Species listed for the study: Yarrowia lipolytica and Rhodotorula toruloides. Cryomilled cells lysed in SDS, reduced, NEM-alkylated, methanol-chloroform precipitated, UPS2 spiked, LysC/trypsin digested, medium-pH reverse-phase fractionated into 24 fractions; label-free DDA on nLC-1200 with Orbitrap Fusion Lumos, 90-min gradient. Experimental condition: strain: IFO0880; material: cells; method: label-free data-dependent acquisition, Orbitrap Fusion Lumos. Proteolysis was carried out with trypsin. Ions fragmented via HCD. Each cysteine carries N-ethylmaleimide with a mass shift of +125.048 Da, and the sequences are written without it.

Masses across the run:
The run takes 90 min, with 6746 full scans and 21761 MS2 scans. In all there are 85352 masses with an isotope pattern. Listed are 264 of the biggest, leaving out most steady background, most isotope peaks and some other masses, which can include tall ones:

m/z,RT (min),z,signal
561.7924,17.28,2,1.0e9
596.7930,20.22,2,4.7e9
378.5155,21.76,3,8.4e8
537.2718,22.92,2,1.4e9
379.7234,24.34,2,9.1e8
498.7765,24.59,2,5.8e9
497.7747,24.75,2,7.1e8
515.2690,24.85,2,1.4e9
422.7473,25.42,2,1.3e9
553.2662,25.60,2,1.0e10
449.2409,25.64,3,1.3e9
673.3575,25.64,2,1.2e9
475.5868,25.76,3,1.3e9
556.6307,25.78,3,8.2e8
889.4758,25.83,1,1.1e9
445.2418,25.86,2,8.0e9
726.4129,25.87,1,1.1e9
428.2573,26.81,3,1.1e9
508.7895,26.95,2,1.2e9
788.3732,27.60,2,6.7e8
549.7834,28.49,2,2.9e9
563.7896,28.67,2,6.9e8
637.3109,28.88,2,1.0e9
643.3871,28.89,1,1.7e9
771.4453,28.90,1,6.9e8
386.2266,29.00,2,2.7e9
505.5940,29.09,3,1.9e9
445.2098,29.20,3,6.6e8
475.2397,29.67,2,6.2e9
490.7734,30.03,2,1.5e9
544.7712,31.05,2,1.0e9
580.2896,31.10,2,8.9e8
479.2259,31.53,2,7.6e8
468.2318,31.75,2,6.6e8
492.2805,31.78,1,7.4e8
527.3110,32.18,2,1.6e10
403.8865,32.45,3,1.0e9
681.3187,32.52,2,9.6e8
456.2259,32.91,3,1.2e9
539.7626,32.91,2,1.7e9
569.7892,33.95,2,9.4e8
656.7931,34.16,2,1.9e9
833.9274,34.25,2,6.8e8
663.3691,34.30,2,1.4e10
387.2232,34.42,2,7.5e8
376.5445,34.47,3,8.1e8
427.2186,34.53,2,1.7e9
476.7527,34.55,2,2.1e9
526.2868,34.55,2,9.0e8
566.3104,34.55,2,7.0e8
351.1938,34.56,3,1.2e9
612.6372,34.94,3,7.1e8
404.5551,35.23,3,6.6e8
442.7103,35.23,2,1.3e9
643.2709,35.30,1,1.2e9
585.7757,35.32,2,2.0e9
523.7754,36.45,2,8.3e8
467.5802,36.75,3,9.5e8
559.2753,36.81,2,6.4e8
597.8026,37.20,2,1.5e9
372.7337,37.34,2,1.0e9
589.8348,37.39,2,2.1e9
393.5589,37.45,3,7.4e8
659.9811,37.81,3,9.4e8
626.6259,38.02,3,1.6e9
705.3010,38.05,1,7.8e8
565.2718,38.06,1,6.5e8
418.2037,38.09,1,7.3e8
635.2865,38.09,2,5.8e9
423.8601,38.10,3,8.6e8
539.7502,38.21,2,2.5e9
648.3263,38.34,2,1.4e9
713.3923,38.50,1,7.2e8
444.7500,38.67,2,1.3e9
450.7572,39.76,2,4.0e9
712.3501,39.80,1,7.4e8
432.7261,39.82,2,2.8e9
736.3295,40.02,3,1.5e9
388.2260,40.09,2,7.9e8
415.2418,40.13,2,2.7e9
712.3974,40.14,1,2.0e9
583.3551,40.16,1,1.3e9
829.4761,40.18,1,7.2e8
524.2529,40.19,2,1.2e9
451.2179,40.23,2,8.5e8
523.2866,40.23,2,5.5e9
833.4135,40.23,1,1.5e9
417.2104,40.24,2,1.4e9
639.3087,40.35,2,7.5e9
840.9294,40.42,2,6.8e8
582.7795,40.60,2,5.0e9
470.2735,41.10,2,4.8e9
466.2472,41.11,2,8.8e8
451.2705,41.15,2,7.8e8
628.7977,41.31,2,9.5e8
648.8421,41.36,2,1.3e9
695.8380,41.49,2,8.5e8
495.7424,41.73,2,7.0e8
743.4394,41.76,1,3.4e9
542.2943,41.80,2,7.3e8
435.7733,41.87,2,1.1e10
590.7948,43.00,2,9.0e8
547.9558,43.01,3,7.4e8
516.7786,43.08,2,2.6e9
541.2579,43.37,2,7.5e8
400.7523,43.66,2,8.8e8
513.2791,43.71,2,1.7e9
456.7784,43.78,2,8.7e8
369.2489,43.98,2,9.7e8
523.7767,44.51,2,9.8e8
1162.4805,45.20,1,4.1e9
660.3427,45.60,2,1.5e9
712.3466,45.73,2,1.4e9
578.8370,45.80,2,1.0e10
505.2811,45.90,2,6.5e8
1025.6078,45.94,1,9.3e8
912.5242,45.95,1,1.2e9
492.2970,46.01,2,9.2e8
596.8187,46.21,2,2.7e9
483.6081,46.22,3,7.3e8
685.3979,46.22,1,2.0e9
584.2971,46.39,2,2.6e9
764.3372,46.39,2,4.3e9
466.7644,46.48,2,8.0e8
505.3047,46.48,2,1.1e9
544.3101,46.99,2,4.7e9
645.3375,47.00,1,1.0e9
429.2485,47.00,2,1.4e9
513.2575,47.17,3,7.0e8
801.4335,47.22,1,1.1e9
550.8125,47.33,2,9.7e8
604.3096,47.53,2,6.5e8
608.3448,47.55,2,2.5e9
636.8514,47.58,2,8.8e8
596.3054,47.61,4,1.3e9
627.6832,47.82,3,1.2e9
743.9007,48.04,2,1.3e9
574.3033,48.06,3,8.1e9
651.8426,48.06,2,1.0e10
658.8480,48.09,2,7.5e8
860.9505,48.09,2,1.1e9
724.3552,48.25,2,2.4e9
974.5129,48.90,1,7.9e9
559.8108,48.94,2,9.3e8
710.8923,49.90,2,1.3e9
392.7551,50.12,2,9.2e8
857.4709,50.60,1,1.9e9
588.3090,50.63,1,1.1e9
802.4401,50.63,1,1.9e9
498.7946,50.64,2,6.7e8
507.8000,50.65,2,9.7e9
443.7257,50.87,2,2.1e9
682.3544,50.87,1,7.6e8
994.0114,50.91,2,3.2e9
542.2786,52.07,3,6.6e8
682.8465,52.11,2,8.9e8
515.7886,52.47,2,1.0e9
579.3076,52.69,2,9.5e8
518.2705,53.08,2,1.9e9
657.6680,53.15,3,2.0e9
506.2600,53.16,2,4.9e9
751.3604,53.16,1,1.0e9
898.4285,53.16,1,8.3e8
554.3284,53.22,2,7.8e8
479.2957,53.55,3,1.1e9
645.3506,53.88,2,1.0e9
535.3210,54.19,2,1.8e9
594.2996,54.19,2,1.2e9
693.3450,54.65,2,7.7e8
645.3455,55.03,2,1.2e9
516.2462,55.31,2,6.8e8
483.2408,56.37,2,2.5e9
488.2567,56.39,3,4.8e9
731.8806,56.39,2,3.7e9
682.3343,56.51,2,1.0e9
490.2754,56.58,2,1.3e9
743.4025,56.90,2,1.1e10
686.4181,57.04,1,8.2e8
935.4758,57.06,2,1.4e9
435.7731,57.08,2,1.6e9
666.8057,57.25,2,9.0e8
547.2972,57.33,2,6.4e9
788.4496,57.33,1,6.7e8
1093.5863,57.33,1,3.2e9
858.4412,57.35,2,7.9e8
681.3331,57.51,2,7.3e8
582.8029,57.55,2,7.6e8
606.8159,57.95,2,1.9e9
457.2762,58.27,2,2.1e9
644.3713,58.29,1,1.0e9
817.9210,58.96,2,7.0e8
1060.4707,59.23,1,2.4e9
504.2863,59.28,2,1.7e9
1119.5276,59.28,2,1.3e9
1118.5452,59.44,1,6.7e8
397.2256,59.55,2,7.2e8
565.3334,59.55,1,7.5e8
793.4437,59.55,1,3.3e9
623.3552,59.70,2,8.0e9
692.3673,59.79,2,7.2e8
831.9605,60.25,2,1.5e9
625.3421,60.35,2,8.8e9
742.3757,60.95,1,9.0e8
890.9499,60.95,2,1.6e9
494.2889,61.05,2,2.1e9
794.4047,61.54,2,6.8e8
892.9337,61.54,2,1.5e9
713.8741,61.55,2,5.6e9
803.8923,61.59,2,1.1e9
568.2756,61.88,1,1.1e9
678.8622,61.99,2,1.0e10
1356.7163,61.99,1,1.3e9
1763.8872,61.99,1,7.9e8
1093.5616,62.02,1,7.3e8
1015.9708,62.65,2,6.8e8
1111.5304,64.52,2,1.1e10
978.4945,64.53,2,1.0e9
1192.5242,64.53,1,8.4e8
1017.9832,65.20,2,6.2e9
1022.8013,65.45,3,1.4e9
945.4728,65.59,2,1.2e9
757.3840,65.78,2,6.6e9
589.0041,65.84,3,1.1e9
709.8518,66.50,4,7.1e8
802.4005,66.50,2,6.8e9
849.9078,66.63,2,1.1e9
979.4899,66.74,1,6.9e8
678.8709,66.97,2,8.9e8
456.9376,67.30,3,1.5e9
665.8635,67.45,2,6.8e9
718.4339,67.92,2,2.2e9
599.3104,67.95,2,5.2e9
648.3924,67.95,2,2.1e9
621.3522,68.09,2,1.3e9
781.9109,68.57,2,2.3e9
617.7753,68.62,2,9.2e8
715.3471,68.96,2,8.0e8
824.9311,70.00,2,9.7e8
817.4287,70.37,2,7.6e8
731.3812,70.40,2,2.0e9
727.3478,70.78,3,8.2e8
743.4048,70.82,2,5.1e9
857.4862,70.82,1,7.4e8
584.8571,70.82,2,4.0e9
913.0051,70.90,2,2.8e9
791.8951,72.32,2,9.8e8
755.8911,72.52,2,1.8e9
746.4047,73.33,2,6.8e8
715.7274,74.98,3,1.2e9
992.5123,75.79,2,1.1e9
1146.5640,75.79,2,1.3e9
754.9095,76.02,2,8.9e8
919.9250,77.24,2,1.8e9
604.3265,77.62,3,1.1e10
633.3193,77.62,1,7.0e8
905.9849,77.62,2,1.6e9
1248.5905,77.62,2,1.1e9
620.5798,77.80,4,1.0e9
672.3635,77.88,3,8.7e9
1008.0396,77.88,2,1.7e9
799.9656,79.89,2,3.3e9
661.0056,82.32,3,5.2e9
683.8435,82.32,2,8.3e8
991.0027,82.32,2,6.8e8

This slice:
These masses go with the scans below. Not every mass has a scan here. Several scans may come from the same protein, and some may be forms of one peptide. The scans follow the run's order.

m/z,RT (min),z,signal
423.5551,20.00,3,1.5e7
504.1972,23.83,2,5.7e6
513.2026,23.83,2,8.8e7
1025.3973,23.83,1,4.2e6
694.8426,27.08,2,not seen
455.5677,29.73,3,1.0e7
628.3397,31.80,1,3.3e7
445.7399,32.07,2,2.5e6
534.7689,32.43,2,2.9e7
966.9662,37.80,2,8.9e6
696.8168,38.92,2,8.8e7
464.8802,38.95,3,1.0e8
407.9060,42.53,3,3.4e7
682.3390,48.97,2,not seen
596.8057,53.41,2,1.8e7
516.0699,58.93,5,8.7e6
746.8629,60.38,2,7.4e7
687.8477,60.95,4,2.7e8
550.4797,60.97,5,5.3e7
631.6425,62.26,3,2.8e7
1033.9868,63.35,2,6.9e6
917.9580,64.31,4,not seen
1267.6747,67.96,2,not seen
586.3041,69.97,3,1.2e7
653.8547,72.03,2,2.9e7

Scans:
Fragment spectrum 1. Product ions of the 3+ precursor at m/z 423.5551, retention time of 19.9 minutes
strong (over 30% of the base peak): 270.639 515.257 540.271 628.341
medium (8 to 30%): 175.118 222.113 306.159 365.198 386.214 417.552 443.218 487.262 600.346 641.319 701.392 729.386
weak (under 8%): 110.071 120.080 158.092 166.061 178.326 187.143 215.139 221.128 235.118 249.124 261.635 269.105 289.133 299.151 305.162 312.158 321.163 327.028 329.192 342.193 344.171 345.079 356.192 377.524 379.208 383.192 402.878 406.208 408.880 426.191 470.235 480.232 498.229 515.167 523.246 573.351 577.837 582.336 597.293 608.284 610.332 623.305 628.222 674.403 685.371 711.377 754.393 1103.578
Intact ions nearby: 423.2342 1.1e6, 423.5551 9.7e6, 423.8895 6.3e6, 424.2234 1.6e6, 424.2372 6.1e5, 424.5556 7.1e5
Candidate peptides:
  RATGEITPHMR - 99%
Peaks accounted for: y1 at 175.118, y2 at 306.159, y3 at 443.218, y3(2+) at 222.113, y4 at 540.271, y4(2+) at 270.639, y5 at 641.319, y5(2+) at 321.163, b3 at 329.192, b4 at 386.214, b5 at 515.257, b6 at 628.341, b7 at 729.386, b7(2+) at 365.198, y1-17 at 158.092, y2-17 at 289.133, y3-17 at 426.191, y4-17 at 523.246, y5-18 at 623.305, y5-18(2+) at 312.158, b5-17 at 498.229, b5-18(2+) at 249.124, b6-18 at 610.332, b7-18 at 711.377, b7-18(2+) at 356.192, a5 at 487.262, a6 at 600.346, a7 at 701.392, prec-18(3+) at 417.552, IT-28 internal at 187.143, IT internal at 215.139, PH internal at 235.118, HM internal at 269.105, imm(H) at 110.071

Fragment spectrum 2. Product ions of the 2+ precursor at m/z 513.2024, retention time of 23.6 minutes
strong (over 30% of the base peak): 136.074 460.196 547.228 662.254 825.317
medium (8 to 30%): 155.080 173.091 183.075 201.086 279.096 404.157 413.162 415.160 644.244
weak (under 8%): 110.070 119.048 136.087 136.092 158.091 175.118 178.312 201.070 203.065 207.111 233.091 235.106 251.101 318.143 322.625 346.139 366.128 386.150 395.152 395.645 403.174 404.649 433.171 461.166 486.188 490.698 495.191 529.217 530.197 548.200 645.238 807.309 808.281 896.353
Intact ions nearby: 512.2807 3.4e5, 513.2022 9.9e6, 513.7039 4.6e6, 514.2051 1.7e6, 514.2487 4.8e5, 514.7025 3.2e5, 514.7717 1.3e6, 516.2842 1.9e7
Candidate peptides:
  EAYDSGCR - 99%
Peaks accounted for: y1 at 175.118, y2 at 403.174, y3 at 460.196, y4 at 547.228, y5 at 662.254, y6 at 825.317, y6(2+) at 413.162, y7 at 896.353, b2 at 201.086, y1-17 at 158.091, y2-17 at 386.150, y4-18 at 529.217, y4-17 at 530.197, y5-18 at 644.244, y5-18(2+) at 322.625, y6-18 at 807.309, y6-18(2+) at 404.157, y6-17(2+) at 404.649, b2-18 at 183.075, b3-18 at 346.139, b4-18 at 461.166, b5-18 at 548.200, a2 at 173.091, DS internal at 203.065, AY-28 internal at 207.111, AY internal at 235.106, YD-28 internal at 251.101, YD internal at 279.096, YDS internal at 366.128, imm(Y) at 136.074

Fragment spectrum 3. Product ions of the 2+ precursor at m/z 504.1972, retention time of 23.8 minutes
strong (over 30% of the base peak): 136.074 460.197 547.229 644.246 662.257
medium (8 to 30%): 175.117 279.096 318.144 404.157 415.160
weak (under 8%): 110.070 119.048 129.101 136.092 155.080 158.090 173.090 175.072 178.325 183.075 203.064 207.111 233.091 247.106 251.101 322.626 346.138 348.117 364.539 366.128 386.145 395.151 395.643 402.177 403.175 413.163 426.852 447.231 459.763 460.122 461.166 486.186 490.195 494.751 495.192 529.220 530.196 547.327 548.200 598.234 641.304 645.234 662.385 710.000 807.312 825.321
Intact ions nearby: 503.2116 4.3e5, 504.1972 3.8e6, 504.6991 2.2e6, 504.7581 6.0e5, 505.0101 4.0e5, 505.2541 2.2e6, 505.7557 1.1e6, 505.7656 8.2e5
Relative to scan 2, the neutral mass is about 18.01 Da lighter. Shared peaks include scan 2's y1, y2, y3, y4, y5, y6 and y6(2+). Moved by the same mass: that scan's b2 to 183.075.
Candidate peptides:
  [Glu->pyro-Glu]-EAYDSGCR - 75%
  other - 25%
Peaks accounted for: y1 at 175.117, y2 at 403.175, y3 at 460.197, y4 at 547.229, y5 at 662.257, y6 at 825.321, y6(2+) at 413.163, b2 at 183.075, b3 at 346.138, b4 at 461.166, b5 at 548.200, y1-17 at 158.090, y2-17 at 386.145, y4-18 at 529.220, y5-18 at 644.246, y5-17 at 645.234, y5-18(2+) at 322.626, y6-18 at 807.312, y6-18(2+) at 404.157, a2 at 155.080, a3 at 318.144, prec-18(2+) at 495.192, DS-28 internal at 175.072, DS internal at 203.064, YD-28 internal at 251.101, YD internal at 279.096, YDS-18 internal at 348.117, YDS internal at 366.128, imm(Y) at 136.074

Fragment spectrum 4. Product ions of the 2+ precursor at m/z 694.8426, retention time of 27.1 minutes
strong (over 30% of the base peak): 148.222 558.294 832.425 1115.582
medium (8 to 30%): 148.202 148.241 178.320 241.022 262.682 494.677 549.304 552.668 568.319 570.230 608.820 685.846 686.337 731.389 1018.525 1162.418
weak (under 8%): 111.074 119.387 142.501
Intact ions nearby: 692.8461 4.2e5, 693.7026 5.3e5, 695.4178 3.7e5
Candidate peptides:
  GDTPSVTYHAVNK - 99%
Peaks accounted for: y5 at 568.319, y6 at 731.389, y7 at 832.425, y9 at 1018.525, y10 at 1115.582, y10(2+) at 558.294, y11(2+) at 608.820, prec-18(2+) at 685.846, prec-17(2+) at 686.337

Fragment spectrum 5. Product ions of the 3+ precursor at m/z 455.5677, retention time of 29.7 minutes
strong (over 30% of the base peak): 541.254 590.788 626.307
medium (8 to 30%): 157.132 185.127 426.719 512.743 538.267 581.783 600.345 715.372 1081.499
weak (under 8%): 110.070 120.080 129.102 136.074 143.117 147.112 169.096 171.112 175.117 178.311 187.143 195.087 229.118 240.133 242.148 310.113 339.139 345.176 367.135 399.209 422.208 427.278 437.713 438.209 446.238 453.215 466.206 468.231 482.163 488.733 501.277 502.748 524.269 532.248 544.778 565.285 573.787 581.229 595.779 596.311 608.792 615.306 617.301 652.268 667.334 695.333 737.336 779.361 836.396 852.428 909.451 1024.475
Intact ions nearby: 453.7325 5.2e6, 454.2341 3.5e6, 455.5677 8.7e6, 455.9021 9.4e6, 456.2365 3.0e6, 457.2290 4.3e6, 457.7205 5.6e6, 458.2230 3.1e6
Candidate peptides:
  LAVGDGHDVRPAAS - 99%
Peaks accounted for: y4 at 345.176, y5 at 501.277, y6 at 600.345, y7 at 715.372, y8 at 852.428, y8(2+) at 426.719, y9 at 909.451, y10 at 1024.475, y10(2+) at 512.743, y11 at 1081.499, y11(2+) at 541.254, y12(2+) at 590.788, y13(2+) at 626.307, b2 at 185.127, y11-18(2+) at 532.248, y12-18(2+) at 581.783, y13-18(2+) at 617.301, a2 at 157.132, AV-28 internal at 143.117, PA internal at 169.096, AV internal at 171.112, GH internal at 195.087, PAA internal at 240.133, DGH internal at 310.113, GDGH internal at 367.135, imm(H) at 110.070

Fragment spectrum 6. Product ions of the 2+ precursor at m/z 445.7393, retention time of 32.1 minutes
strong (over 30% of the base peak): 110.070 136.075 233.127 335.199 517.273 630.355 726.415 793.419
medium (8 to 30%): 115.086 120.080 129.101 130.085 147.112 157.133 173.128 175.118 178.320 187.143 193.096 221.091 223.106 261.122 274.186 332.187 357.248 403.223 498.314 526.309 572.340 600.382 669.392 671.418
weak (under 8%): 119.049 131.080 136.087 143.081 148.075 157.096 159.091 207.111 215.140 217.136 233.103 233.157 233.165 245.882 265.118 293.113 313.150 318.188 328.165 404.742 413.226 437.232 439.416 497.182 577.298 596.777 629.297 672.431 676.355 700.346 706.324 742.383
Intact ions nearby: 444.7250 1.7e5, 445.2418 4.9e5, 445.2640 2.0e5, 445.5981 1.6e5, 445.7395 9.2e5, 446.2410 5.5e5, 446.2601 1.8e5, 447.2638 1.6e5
Candidate peptides:
  PYLNEVR - 99%
Peaks accounted for: y1 at 175.118, y2 at 274.186, y3 at 403.223, y4 at 517.273, y5 at 630.355, y6 at 793.419, b2 at 261.122, a2 at 233.127, imm(Y) at 136.075

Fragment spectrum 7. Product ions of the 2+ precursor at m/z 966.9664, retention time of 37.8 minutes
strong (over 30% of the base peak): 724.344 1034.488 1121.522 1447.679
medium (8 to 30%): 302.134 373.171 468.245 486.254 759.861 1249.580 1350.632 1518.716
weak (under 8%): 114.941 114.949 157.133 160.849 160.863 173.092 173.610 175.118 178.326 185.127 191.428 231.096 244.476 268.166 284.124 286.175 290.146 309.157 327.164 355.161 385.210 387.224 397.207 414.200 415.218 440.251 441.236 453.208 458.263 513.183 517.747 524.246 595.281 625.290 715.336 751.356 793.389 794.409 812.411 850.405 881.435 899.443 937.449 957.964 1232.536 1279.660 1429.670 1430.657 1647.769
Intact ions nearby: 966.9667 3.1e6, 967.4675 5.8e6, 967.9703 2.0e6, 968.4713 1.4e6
Candidate peptides:
  LATEAPTQSPSGPTAAYDR - 99%
Peaks accounted for: y1 at 175.118, y2 at 290.146, y3 at 453.208, y4 at 524.246, y5 at 595.281, y7 at 793.389, y8 at 850.405, y10 at 1034.488, y10(2+) at 517.747, y11 at 1121.522, y12 at 1249.580, y12(2+) at 625.290, y13 at 1350.632, y14 at 1447.679, y14(2+) at 724.344, y15 at 1518.716, y15(2+) at 759.861, y16 at 1647.769, b2 at 185.127, b3 at 286.175, b4 at 415.218, b5 at 486.254, b8 at 812.411, b9 at 899.443, y14-18 at 1429.670, y14-17 at 1430.657, y14-18(2+) at 715.336, y15-17(2+) at 751.356, b3-18 at 268.166, b4-18 at 397.207, b5-18 at 468.245, b8-18 at 794.409, b9-18 at 881.435, a2 at 157.133, a4 at 387.224, a5 at 458.263, prec-18(2+) at 957.964, AT internal at 173.092, TE internal at 231.096, ATE-18 internal at 284.124, ATE internal at 302.134, PTQ-18 internal at 309.157, PTQ internal at 327.164, ATEA internal at 373.171, PTQS internal at 414.200

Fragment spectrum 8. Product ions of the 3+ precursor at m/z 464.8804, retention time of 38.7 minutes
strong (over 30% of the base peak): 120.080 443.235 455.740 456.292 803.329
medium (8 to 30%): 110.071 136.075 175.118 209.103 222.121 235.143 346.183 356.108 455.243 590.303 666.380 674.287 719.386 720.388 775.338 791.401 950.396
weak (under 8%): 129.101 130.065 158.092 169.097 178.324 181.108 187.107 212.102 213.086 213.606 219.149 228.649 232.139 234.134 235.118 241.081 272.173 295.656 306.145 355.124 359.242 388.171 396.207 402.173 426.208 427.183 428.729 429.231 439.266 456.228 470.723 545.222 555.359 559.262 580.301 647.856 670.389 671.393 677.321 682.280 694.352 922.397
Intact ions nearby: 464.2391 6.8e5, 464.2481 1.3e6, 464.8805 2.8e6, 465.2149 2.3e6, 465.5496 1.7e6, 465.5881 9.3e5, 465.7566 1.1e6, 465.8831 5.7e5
Candidate peptides:
  TRDWDEFPNGR - 99%
Peaks accounted for: y1 at 175.118, y2 at 232.139, y3 at 346.183, y4 at 443.235, y4(2+) at 222.121, y5 at 590.303, y5(2+) at 295.656, b4 at 559.262, b5 at 674.287, b6 at 803.329, b6(2+) at 402.173, b7 at 950.396, y1-17 at 158.092, y4-17 at 426.208, y4-17(2+) at 213.606, a6 at 775.338, a7 at 922.397, PN internal at 212.102, imm(F) at 120.080

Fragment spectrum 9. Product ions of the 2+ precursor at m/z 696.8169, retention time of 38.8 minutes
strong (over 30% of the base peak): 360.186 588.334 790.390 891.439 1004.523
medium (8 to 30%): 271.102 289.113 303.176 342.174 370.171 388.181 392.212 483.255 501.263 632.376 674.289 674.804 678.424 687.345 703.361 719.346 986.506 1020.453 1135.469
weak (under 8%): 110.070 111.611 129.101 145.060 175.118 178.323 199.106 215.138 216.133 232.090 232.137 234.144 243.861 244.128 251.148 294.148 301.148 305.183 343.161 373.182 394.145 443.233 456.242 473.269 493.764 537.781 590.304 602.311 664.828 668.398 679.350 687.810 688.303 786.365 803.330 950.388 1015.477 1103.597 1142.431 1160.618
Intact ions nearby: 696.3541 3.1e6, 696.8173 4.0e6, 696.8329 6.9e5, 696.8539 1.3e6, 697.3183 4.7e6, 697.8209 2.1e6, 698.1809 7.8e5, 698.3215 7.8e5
Same neutral mass as scan 8, in a different charge state and at about the same time. The peaks in common include that scan's b5, b6, b7, y1, y2, y4 and y5.
Candidate peptides:
  TRDWDEFPNGR - 90%
Peaks accounted for: y1 at 175.118, y2 at 232.137, y4 at 443.233, y5 at 590.304, y6 at 719.346, y8 at 1020.453, y9 at 1135.469, b3 at 373.182, b5 at 674.289, b6 at 803.330, b7 at 950.388, prec-18(2+) at 687.810, prec-17(2+) at 688.303

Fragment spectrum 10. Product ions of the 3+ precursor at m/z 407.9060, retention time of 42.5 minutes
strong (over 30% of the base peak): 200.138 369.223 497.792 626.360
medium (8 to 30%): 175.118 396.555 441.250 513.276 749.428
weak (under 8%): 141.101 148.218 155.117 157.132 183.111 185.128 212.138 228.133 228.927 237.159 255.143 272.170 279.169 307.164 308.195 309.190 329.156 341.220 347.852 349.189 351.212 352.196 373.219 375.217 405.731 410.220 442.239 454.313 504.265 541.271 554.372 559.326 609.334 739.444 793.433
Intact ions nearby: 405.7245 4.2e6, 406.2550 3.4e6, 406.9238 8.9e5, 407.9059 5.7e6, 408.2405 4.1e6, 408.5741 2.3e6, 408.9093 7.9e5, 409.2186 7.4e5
Candidate peptides:
  NILALRGDPPR - 50%
  NLLALRGDPPR - 50%
The sequence fits with Ile and with Leu.
Peaks accounted for under the best match: y1 at 175.118, y2 at 272.170, y3 at 369.223, y5 at 541.271, y6(2+) at 349.189, y7(2+) at 405.731, y8(2+) at 441.250, y9(2+) at 497.792, b2 at 228.133, b3 at 341.220, y2-17 at 255.143, y3-18 at 351.212, y3-17 at 352.196, y7-17 at 793.433, a2 at 200.138, LA-28 internal at 157.132, LA internal at 185.128, RGD internal at 329.156, LRGD internal at 442.239, LALR internal at 454.313

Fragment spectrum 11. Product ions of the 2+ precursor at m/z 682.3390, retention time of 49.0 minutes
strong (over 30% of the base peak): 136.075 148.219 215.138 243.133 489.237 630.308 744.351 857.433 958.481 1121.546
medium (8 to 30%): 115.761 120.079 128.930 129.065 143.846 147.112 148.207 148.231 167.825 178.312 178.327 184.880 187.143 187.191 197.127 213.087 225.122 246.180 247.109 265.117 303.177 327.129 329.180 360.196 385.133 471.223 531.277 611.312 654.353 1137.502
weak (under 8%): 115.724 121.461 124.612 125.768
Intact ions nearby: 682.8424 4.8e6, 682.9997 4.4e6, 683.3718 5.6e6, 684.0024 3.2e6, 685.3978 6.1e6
Candidate peptides:
  EIYTLNPDGDVK - 99%
Peaks accounted for: y1 at 147.112, y2 at 246.180, y6 at 630.308, y7 at 744.351, y8 at 857.433, y9 at 958.481, y10 at 1121.546, b2 at 243.133, b2-18 at 225.122, b4-18 at 489.237, a2 at 215.138, PD internal at 213.087, YT internal at 265.117, NPD internal at 327.129, TLN internal at 329.180, PDGD internal at 385.133, imm(Y) at 136.075

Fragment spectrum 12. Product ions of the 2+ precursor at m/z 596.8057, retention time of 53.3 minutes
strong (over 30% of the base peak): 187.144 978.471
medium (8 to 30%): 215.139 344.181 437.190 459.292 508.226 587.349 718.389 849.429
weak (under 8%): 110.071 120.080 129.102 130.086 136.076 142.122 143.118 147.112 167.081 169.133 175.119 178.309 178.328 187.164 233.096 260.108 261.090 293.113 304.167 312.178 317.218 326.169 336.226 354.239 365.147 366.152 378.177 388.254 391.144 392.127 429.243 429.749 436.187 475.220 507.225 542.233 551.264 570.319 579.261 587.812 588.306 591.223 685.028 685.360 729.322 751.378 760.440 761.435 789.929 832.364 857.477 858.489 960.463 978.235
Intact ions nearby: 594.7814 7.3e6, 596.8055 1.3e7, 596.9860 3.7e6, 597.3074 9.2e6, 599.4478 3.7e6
Candidate peptides:
  TIEMMQAAGIK - 99%
Peaks accounted for: y1 at 147.112, y3 at 317.218, y4 at 388.254, y5 at 459.292, y6 at 587.349, y7 at 718.389, y8 at 849.429, y9 at 978.471, b2 at 215.139, b3 at 344.181, b4 at 475.220, y1-18 at 129.102, y1-17 at 130.086, y6-17 at 570.319, y9-18 at 960.463, b3-18 at 326.169, a2 at 187.144, EM-28 internal at 233.096, MQ internal at 260.108, EM internal at 261.090, MMQ internal at 391.144, EMM internal at 392.127

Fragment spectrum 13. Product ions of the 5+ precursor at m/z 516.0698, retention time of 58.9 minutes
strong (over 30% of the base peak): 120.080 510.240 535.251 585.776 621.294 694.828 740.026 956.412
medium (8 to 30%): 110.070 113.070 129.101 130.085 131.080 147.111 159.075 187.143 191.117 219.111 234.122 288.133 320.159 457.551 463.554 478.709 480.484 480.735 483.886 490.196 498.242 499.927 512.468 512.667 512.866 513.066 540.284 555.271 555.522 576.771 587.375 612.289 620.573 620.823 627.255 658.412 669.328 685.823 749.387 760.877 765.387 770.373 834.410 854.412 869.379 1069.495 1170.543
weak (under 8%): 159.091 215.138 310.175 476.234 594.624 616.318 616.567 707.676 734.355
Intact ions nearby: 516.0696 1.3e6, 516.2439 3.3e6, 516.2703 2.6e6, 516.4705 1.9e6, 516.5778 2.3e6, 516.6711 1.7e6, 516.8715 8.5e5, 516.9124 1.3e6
Candidate peptides:
  PPRGVEEWKPTEGGFNHAIDLVK - 90%
Peaks accounted for: y1 at 147.111, y5 at 587.375, y6 at 658.412, y14(2+) at 749.387, y14(3+) at 499.927, b7 at 765.387, b8(2+) at 476.234, b9(2+) at 540.284, b14(2+) at 760.877, b15(2+) at 834.410, b16(3+) at 594.624, b20(3+) at 740.026, y1-18 at 129.101, y1-17 at 130.085, prec-18(5+) at 512.468, prec-17(5+) at 512.667, imm(H) at 110.070, imm(F) at 120.080, imm(W) at 159.091, prec-17(5+)+i at 512.866, prec-17(5+)+2i at 513.066

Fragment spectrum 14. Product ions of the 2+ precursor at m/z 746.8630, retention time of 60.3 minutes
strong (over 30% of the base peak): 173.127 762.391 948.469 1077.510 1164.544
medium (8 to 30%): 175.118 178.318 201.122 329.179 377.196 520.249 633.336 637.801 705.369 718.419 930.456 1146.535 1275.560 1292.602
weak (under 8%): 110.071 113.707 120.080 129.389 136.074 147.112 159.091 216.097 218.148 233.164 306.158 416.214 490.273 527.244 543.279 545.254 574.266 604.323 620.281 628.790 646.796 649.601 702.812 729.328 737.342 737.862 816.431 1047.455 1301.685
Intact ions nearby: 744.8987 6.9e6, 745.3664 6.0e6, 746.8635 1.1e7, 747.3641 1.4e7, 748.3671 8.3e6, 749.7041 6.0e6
Candidate peptides:
  SLQSEWGTNLAMR - 99%
Peaks accounted for: y1 at 175.118, y2 at 306.158, y3 at 377.196, y5 at 604.323, y6 at 705.369, y7 at 762.391, y8 at 948.469, y9 at 1077.510, y10 at 1164.544, y11 at 1292.602, b2 at 201.122, b3 at 329.179, b4 at 416.214, b5 at 545.254, y8-18 at 930.456, y10-18 at 1146.535, y10-17(2+) at 574.266, y11-18(2+) at 637.801, b5-18 at 527.244, a2 at 173.127, prec-18(2+) at 737.862, QS internal at 216.097, imm(W) at 159.091

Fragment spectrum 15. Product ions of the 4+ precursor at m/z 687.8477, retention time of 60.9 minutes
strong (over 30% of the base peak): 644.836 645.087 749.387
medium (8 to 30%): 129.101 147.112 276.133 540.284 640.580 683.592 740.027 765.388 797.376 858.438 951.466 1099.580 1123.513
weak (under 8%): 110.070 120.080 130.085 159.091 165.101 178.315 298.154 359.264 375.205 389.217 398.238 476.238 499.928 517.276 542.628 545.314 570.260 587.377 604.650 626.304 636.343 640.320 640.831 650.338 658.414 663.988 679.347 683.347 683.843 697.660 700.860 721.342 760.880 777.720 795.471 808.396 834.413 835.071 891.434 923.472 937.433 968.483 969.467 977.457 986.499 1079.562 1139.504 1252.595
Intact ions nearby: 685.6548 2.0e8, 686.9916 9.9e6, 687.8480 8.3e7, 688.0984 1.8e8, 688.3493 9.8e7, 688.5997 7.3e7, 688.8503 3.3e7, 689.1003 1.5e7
Compared with scan 13, the neutral mass is about 172.05 Da heavier. Recurring here: that scan's y1, y5, y6, y14(2+) and y14(3+). Shifted by that mass, divided by the ion's charge: scan 13's b7 to 937.433 (b9 here), b9(2+) to 626.304 (b11(2+) here), b20(3+) to 797.376 (b22(3+) here).
Candidate peptides:
  GDPPRGVEEWKPTEGGFNHAIDLVK - 99%
Peaks accounted for: y1 at 147.112, y3 at 359.264, y5 at 587.377, y6 at 658.414, y7 at 795.471, y7(2+) at 398.238, y12(2+) at 650.338, y13(2+) at 700.860, y14(2+) at 749.387, y14(3+) at 499.928, y15(3+) at 542.628, y16(3+) at 604.650, y23(4+) at 644.836, b7 at 679.347, b8 at 808.396, b9 at 937.433, b10 at 1123.513, b11(2+) at 626.304, b18(2+) at 977.457, b19(3+) at 697.660, b20(3+) at 721.342, b22(3+) at 797.376, b23(3+) at 835.071, y1-18 at 129.101, y1-17 at 130.085, prec-18(4+) at 683.347, prec-17(4+) at 683.592, PPRGVE internal at 636.343, imm(H) at 110.070, imm(F) at 120.080, imm(W) at 159.091, y23(4+)+i at 645.087, prec-17(4+)+i at 683.843

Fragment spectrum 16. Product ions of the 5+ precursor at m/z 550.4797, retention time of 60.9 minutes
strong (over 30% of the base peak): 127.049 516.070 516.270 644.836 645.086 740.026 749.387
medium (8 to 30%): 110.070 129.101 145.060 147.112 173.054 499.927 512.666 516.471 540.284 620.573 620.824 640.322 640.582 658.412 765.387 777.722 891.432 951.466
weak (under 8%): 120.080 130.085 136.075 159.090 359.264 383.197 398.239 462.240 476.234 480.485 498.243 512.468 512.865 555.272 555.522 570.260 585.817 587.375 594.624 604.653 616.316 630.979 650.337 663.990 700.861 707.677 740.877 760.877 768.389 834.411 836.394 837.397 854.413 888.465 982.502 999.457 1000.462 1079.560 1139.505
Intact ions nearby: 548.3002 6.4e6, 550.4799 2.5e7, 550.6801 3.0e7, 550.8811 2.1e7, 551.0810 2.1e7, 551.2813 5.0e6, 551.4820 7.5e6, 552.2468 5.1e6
The same neutral mass as scan 15, at another charge and at about the same time. Recurring here: that scan's y5, y6, y7(2+), y12(2+), y13(2+), y14(2+), y14(3+) and y16(3+).
Candidate peptides:
  GDPPRGVEEWKPTEGGFNHAIDLVK - 90%
Peaks accounted for: y1 at 147.112, y3 at 359.264, y5 at 587.375, y6 at 658.412, y7(2+) at 398.239, y11(2+) at 585.817, y12(2+) at 650.337, y13(2+) at 700.861, y14(2+) at 749.387, y14(3+) at 499.927, y16(3+) at 604.653, y23(5+) at 516.070, b2 at 173.054, y1-18 at 129.101, y1-17 at 130.085, y14-17(2+) at 740.877, a2 at 145.060, imm(H) at 110.070, imm(F) at 120.080, imm(W) at 159.090, y23(5+)+i at 516.270, y23(5+)+2i at 516.471

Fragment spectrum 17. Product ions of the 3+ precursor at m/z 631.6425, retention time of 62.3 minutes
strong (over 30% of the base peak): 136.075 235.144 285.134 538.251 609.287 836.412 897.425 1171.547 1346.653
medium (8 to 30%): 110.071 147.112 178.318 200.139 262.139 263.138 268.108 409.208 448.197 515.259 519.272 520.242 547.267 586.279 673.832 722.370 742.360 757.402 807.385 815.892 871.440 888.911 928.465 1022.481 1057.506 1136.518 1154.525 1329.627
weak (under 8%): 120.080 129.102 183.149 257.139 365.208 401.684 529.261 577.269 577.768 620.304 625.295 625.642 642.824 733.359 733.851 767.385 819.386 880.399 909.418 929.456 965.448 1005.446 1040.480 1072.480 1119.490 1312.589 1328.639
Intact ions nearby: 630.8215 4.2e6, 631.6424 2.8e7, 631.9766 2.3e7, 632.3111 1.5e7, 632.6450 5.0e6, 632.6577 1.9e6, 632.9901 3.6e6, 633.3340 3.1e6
Candidate peptides:
  VYFHPINGENLAEFDK - 99%
Peaks accounted for: y1 at 147.112, y2 at 262.139, y3 at 409.208, y4 at 538.251, y5 at 609.287, y6 at 722.370, y7 at 836.412, y8 at 965.448, y9 at 1022.481, y10 at 1136.518, y12 at 1346.653, y12(2+) at 673.832, y13(2+) at 742.360, y14(2+) at 815.892, y15(2+) at 897.425, b2 at 263.138, b4 at 547.267, b6 at 757.402, b7 at 871.440, b8 at 928.465, b9 at 1057.506, b9(2+) at 529.261, b10 at 1171.547, b10(2+) at 586.279, b11(2+) at 642.824, y1-18 at 129.102, y4-18 at 520.242, y7-17 at 819.386, y9-17 at 1005.446, y10-17 at 1119.490, y12-18 at 1328.639, y12-17 at 1329.627, y13-18(2+) at 733.359, y15-17(2+) at 888.911, b9-17 at 1040.480, b10-17 at 1154.525, b10-18(2+) at 577.269, b10-17(2+) at 577.768, b13-18(2+) at 733.851, b14-18(2+) at 807.385, a2 at 235.144, a4 at 519.272, prec-18(3+) at 625.642, FH-28 internal at 257.139, FH internal at 285.134, YFH internal at 448.197, PINGEN internal at 625.295, imm(H) at 110.071, imm(F) at 120.080, imm(Y) at 136.075

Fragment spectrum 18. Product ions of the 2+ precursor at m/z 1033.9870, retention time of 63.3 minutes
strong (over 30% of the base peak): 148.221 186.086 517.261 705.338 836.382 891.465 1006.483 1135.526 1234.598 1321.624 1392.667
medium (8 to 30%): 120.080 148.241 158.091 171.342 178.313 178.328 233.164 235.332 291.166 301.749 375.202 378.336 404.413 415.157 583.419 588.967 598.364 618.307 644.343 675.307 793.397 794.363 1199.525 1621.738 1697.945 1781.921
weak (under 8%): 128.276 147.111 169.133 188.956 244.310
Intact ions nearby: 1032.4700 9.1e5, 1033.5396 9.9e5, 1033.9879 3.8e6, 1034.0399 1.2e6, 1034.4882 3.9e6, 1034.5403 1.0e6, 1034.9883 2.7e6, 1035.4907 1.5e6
Candidate peptides:
  FINANDASVEGIMSTPESGK - 99%
Peaks accounted for: y1 at 147.111, y3 at 291.166, y5 at 517.261, y6 at 618.307, y7 at 705.338, y8 at 836.382, y10 at 1006.483, y11 at 1135.526, y12 at 1234.598, y13 at 1321.624, y14 at 1392.667, y16 at 1621.738, b3 at 375.202, b6 at 675.307, a2 at 233.164, NA-28 internal at 158.091, NA internal at 186.086, NAND internal at 415.157, imm(F) at 120.080

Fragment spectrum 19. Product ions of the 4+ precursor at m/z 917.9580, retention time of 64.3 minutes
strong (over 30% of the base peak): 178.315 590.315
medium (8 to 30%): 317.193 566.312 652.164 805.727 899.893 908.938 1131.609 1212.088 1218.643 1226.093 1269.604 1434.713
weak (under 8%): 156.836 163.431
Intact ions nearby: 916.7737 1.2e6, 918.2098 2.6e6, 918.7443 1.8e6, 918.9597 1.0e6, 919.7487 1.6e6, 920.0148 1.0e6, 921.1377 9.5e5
Candidate peptides:
  SRPRPSASSGPVPPPSTTTADSTSESPAESLFAVAAR - 60%
  other - 40%
Peaks accounted for: y3 at 317.193, y11 at 1131.609, y11(2+) at 566.312, y12 at 1218.643, y14 at 1434.713, b12(2+) at 590.315, b25(2+) at 1226.093, b26(2+) at 1269.604

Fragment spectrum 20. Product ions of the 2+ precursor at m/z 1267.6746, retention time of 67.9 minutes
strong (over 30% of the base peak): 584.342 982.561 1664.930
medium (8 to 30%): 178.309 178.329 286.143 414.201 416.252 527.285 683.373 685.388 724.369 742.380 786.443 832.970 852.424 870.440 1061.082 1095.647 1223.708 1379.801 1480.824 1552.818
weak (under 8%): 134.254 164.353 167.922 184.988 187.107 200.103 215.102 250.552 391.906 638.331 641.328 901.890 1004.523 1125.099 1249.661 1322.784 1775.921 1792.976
Candidate peptides:
  DVAQLGGTQPSTGVQLPVTTPAPTAK - 99%
Peaks accounted for: y4 at 416.252, y6 at 584.342, y7 at 685.388, y8 at 786.443, y10 at 982.561, y11 at 1095.647, y12 at 1223.708, y13 at 1322.784, y14 at 1379.801, y15 at 1480.824, y17 at 1664.930, y17(2+) at 832.970, y18 at 1792.976, y21(2+) at 1004.523, y22(2+) at 1061.082, y23(2+) at 1125.099, b2 at 215.102, b3 at 286.143, b4 at 414.201, b5 at 527.285, b7 at 641.328, b8 at 742.380, b9 at 870.440, b16 at 1552.818, y18-17 at 1775.921, b8-18 at 724.369, b9-18 at 852.424, a2 at 187.107, AQ internal at 200.103

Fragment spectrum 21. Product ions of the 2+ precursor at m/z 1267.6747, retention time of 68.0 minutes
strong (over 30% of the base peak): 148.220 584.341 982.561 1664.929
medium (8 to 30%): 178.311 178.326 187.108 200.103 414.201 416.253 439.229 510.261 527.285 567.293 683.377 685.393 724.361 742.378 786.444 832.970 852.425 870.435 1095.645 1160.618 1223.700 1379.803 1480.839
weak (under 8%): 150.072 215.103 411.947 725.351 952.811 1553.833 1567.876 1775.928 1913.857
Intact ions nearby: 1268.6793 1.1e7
Same precursor as scan 20 and at about the same time. The peaks in common include scan 20's y8, y10, y11, y12, y14, y15, y17 and y17(2+).
Candidate peptides:
  DVAQLGGTQPSTGVQLPVTTPAPTAK - 99%
Peaks accounted for: y4 at 416.253, y6 at 584.341, y7 at 685.393, y8 at 786.444, y10 at 982.561, y11 at 1095.645, y12 at 1223.700, y14 at 1379.803, y15 at 1480.839, y16 at 1567.876, y17 at 1664.929, y17(2+) at 832.970, b2 at 215.103, b4 at 414.201, b5 at 527.285, b8 at 742.378, b9 at 870.435, b5-17 at 510.261, b8-18 at 724.361, b8-17 at 725.351, b9-18 at 852.425, a2 at 187.108, AQ internal at 200.103

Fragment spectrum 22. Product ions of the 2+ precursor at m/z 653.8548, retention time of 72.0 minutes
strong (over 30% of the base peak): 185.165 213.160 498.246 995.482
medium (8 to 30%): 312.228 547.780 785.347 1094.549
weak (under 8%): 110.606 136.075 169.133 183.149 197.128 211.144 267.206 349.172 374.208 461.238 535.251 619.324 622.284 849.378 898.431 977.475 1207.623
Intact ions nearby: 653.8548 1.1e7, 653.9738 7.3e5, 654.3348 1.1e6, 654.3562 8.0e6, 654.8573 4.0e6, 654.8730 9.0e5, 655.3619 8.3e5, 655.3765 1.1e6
Candidate peptides:
  VIVPLYSWSDK - 99%
Peaks accounted for: y3 at 349.172, y4 at 535.251, y5 at 622.284, y6 at 785.347, y7 at 898.431, y8 at 995.482, y8(2+) at 498.246, y9 at 1094.549, y9(2+) at 547.780, b2 at 213.160, b3 at 312.228, y8-18 at 977.475, a2 at 185.165, VP-28 internal at 169.133, PL-28 internal at 183.149, VP internal at 197.128, PL internal at 211.144, PLY internal at 374.208, PLYS internal at 461.238, imm(Y) at 136.075

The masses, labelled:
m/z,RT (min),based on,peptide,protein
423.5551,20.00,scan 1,RATGEITPHMR,RHTO0S02e12970g1_1 (A0A061ARD9)
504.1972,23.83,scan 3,[Glu->pyro-Glu]-EAYDSGCR (uncertain),"RHTO0S01e17216g1_1 (A0A061AF75), if the peptide is right"
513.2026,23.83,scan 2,EAYDSGCR,RHTO0S01e17216g1_1 (A0A061AF75)
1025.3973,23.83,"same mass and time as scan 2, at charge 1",EAYDSGCR,RHTO0S01e17216g1_1 (A0A061AF75)
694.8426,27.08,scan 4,GDTPSVTYHAVNK,RHTO0S01e17216g1_1 (A0A061AF75)
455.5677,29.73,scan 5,LAVGDGHDVRPAAS,Carbamoyl phosphate synthase arginine-specific small chain (A0A0K3C8U1)
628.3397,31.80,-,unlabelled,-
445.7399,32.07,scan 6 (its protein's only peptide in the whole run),PYLNEVR,Ca3427-like PBP 2 domain-containing protein (A0A2S9ZXM1) (rests on one peptide)
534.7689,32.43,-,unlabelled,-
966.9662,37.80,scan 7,LATEAPTQSPSGPTAAYDR,RHTO0S02e12970g1_1 (A0A061ARD9)
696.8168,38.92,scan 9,TRDWDEFPNGR,RHTO0S01e17216g1_1 (A0A061AF75)
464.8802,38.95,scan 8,TRDWDEFPNGR,RHTO0S01e17216g1_1 (A0A061AF75)
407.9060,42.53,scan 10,NILALRGDPPR (I or L uncertain),RHTO0S01e17216g1_1 (A0A061AF75)
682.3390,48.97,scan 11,EIYTLNPDGDVK,Carbamoyl phosphate synthase arginine-specific small chain (A0A0K3C8U1)
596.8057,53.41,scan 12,TIEMMQAAGIK,BY PROTMAP: gi|342319080|gb|EGU11031.1| putative Microtubule-associated protein [Rhodotorula glutinis ATCC 204091] (A0A0K3CAH9)
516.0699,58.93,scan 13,PPRGVEEWKPTEGGFNHAIDLVK,RHTO0S01e17216g1_1 (A0A061AF75)
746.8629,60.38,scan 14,SLQSEWGTNLAMR,BY PROTMAP: gi|342319080|gb|EGU11031.1| putative Microtubule-associated protein [Rhodotorula glutinis ATCC 204091] (A0A0K3CAH9)
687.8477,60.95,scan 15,GDPPRGVEEWKPTEGGFNHAIDLVK,RHTO0S01e17216g1_1 (A0A061AF75)
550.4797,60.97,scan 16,GDPPRGVEEWKPTEGGFNHAIDLVK,RHTO0S01e17216g1_1 (A0A061AF75)
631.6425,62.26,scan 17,VYFHPINGENLAEFDK,RHTO0S02e12970g1_1 (A0A061ARD9)
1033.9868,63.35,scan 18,FINANDASVEGIMSTPESGK,Carbamoyl phosphate synthase arginine-specific small chain (A0A0K3C8U1)
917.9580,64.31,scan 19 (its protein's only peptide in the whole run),SRPRPSASSGPVPPPSTTTADSTSESPAESLFAVAAR (uncertain),"histidine kinase (A0A0K3CJ16), if the peptide is right (rests on one peptide)"
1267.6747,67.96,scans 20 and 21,DVAQLGGTQPSTGVQLPVTTPAPTAK,FGENESH: predicted gene_12.300 protein (A0A0K3CKW6)
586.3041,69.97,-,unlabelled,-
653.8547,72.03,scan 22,VIVPLYSWSDK,FGENESH: predicted gene_12.300 protein (A0A0K3CKW6)

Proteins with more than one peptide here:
- Scans 1, 7 and 17: 3 peptides of RHTO0S02e12970g1_1 (RHTO0S_02e12970g, A0A061ARD9). These scans cover residues 80-98, 346-361 and 476-486 of its 557 residues.
- Scans 2, 4, 8, 9, 10, 13, 15 and 16: 6 peptides of RHTO0S01e17216g1_1 (RHTO0S_01e17216g, A0A061AF75). These scans cover residues 99-137, 337-347 and 478-490 of its 599 residues. Scan 3 may belong here too.
- Scans 5, 11 and 18: 3 peptides of Carbamoyl phosphate synthase arginine-specific small chain (FGENESH: predicted gene_3.481, A0A0K3C8U1). These scans cover residues 179-192, 210-221 and 364-383 of its 441 residues.
- Scans 12 and 14: 2 peptides of BY PROTMAP: gi|342319080|gb|EGU11031.1| putative Microtubule-associated protein [Rhodotorula glutinis ATCC 204091] (FGENESH: predicted gene_3.180, A0A0K3CAH9). These scans cover residues 960-970 and 1073-1085 of its 1171 residues.
- Scans 20, 21 and 22: 2 peptides of FGENESH: predicted gene_12.300 protein (FGENESH: predicted gene_12.300, A0A0K3CKW6). These scans cover residues 262-287 and 290-300 of its 574 residues.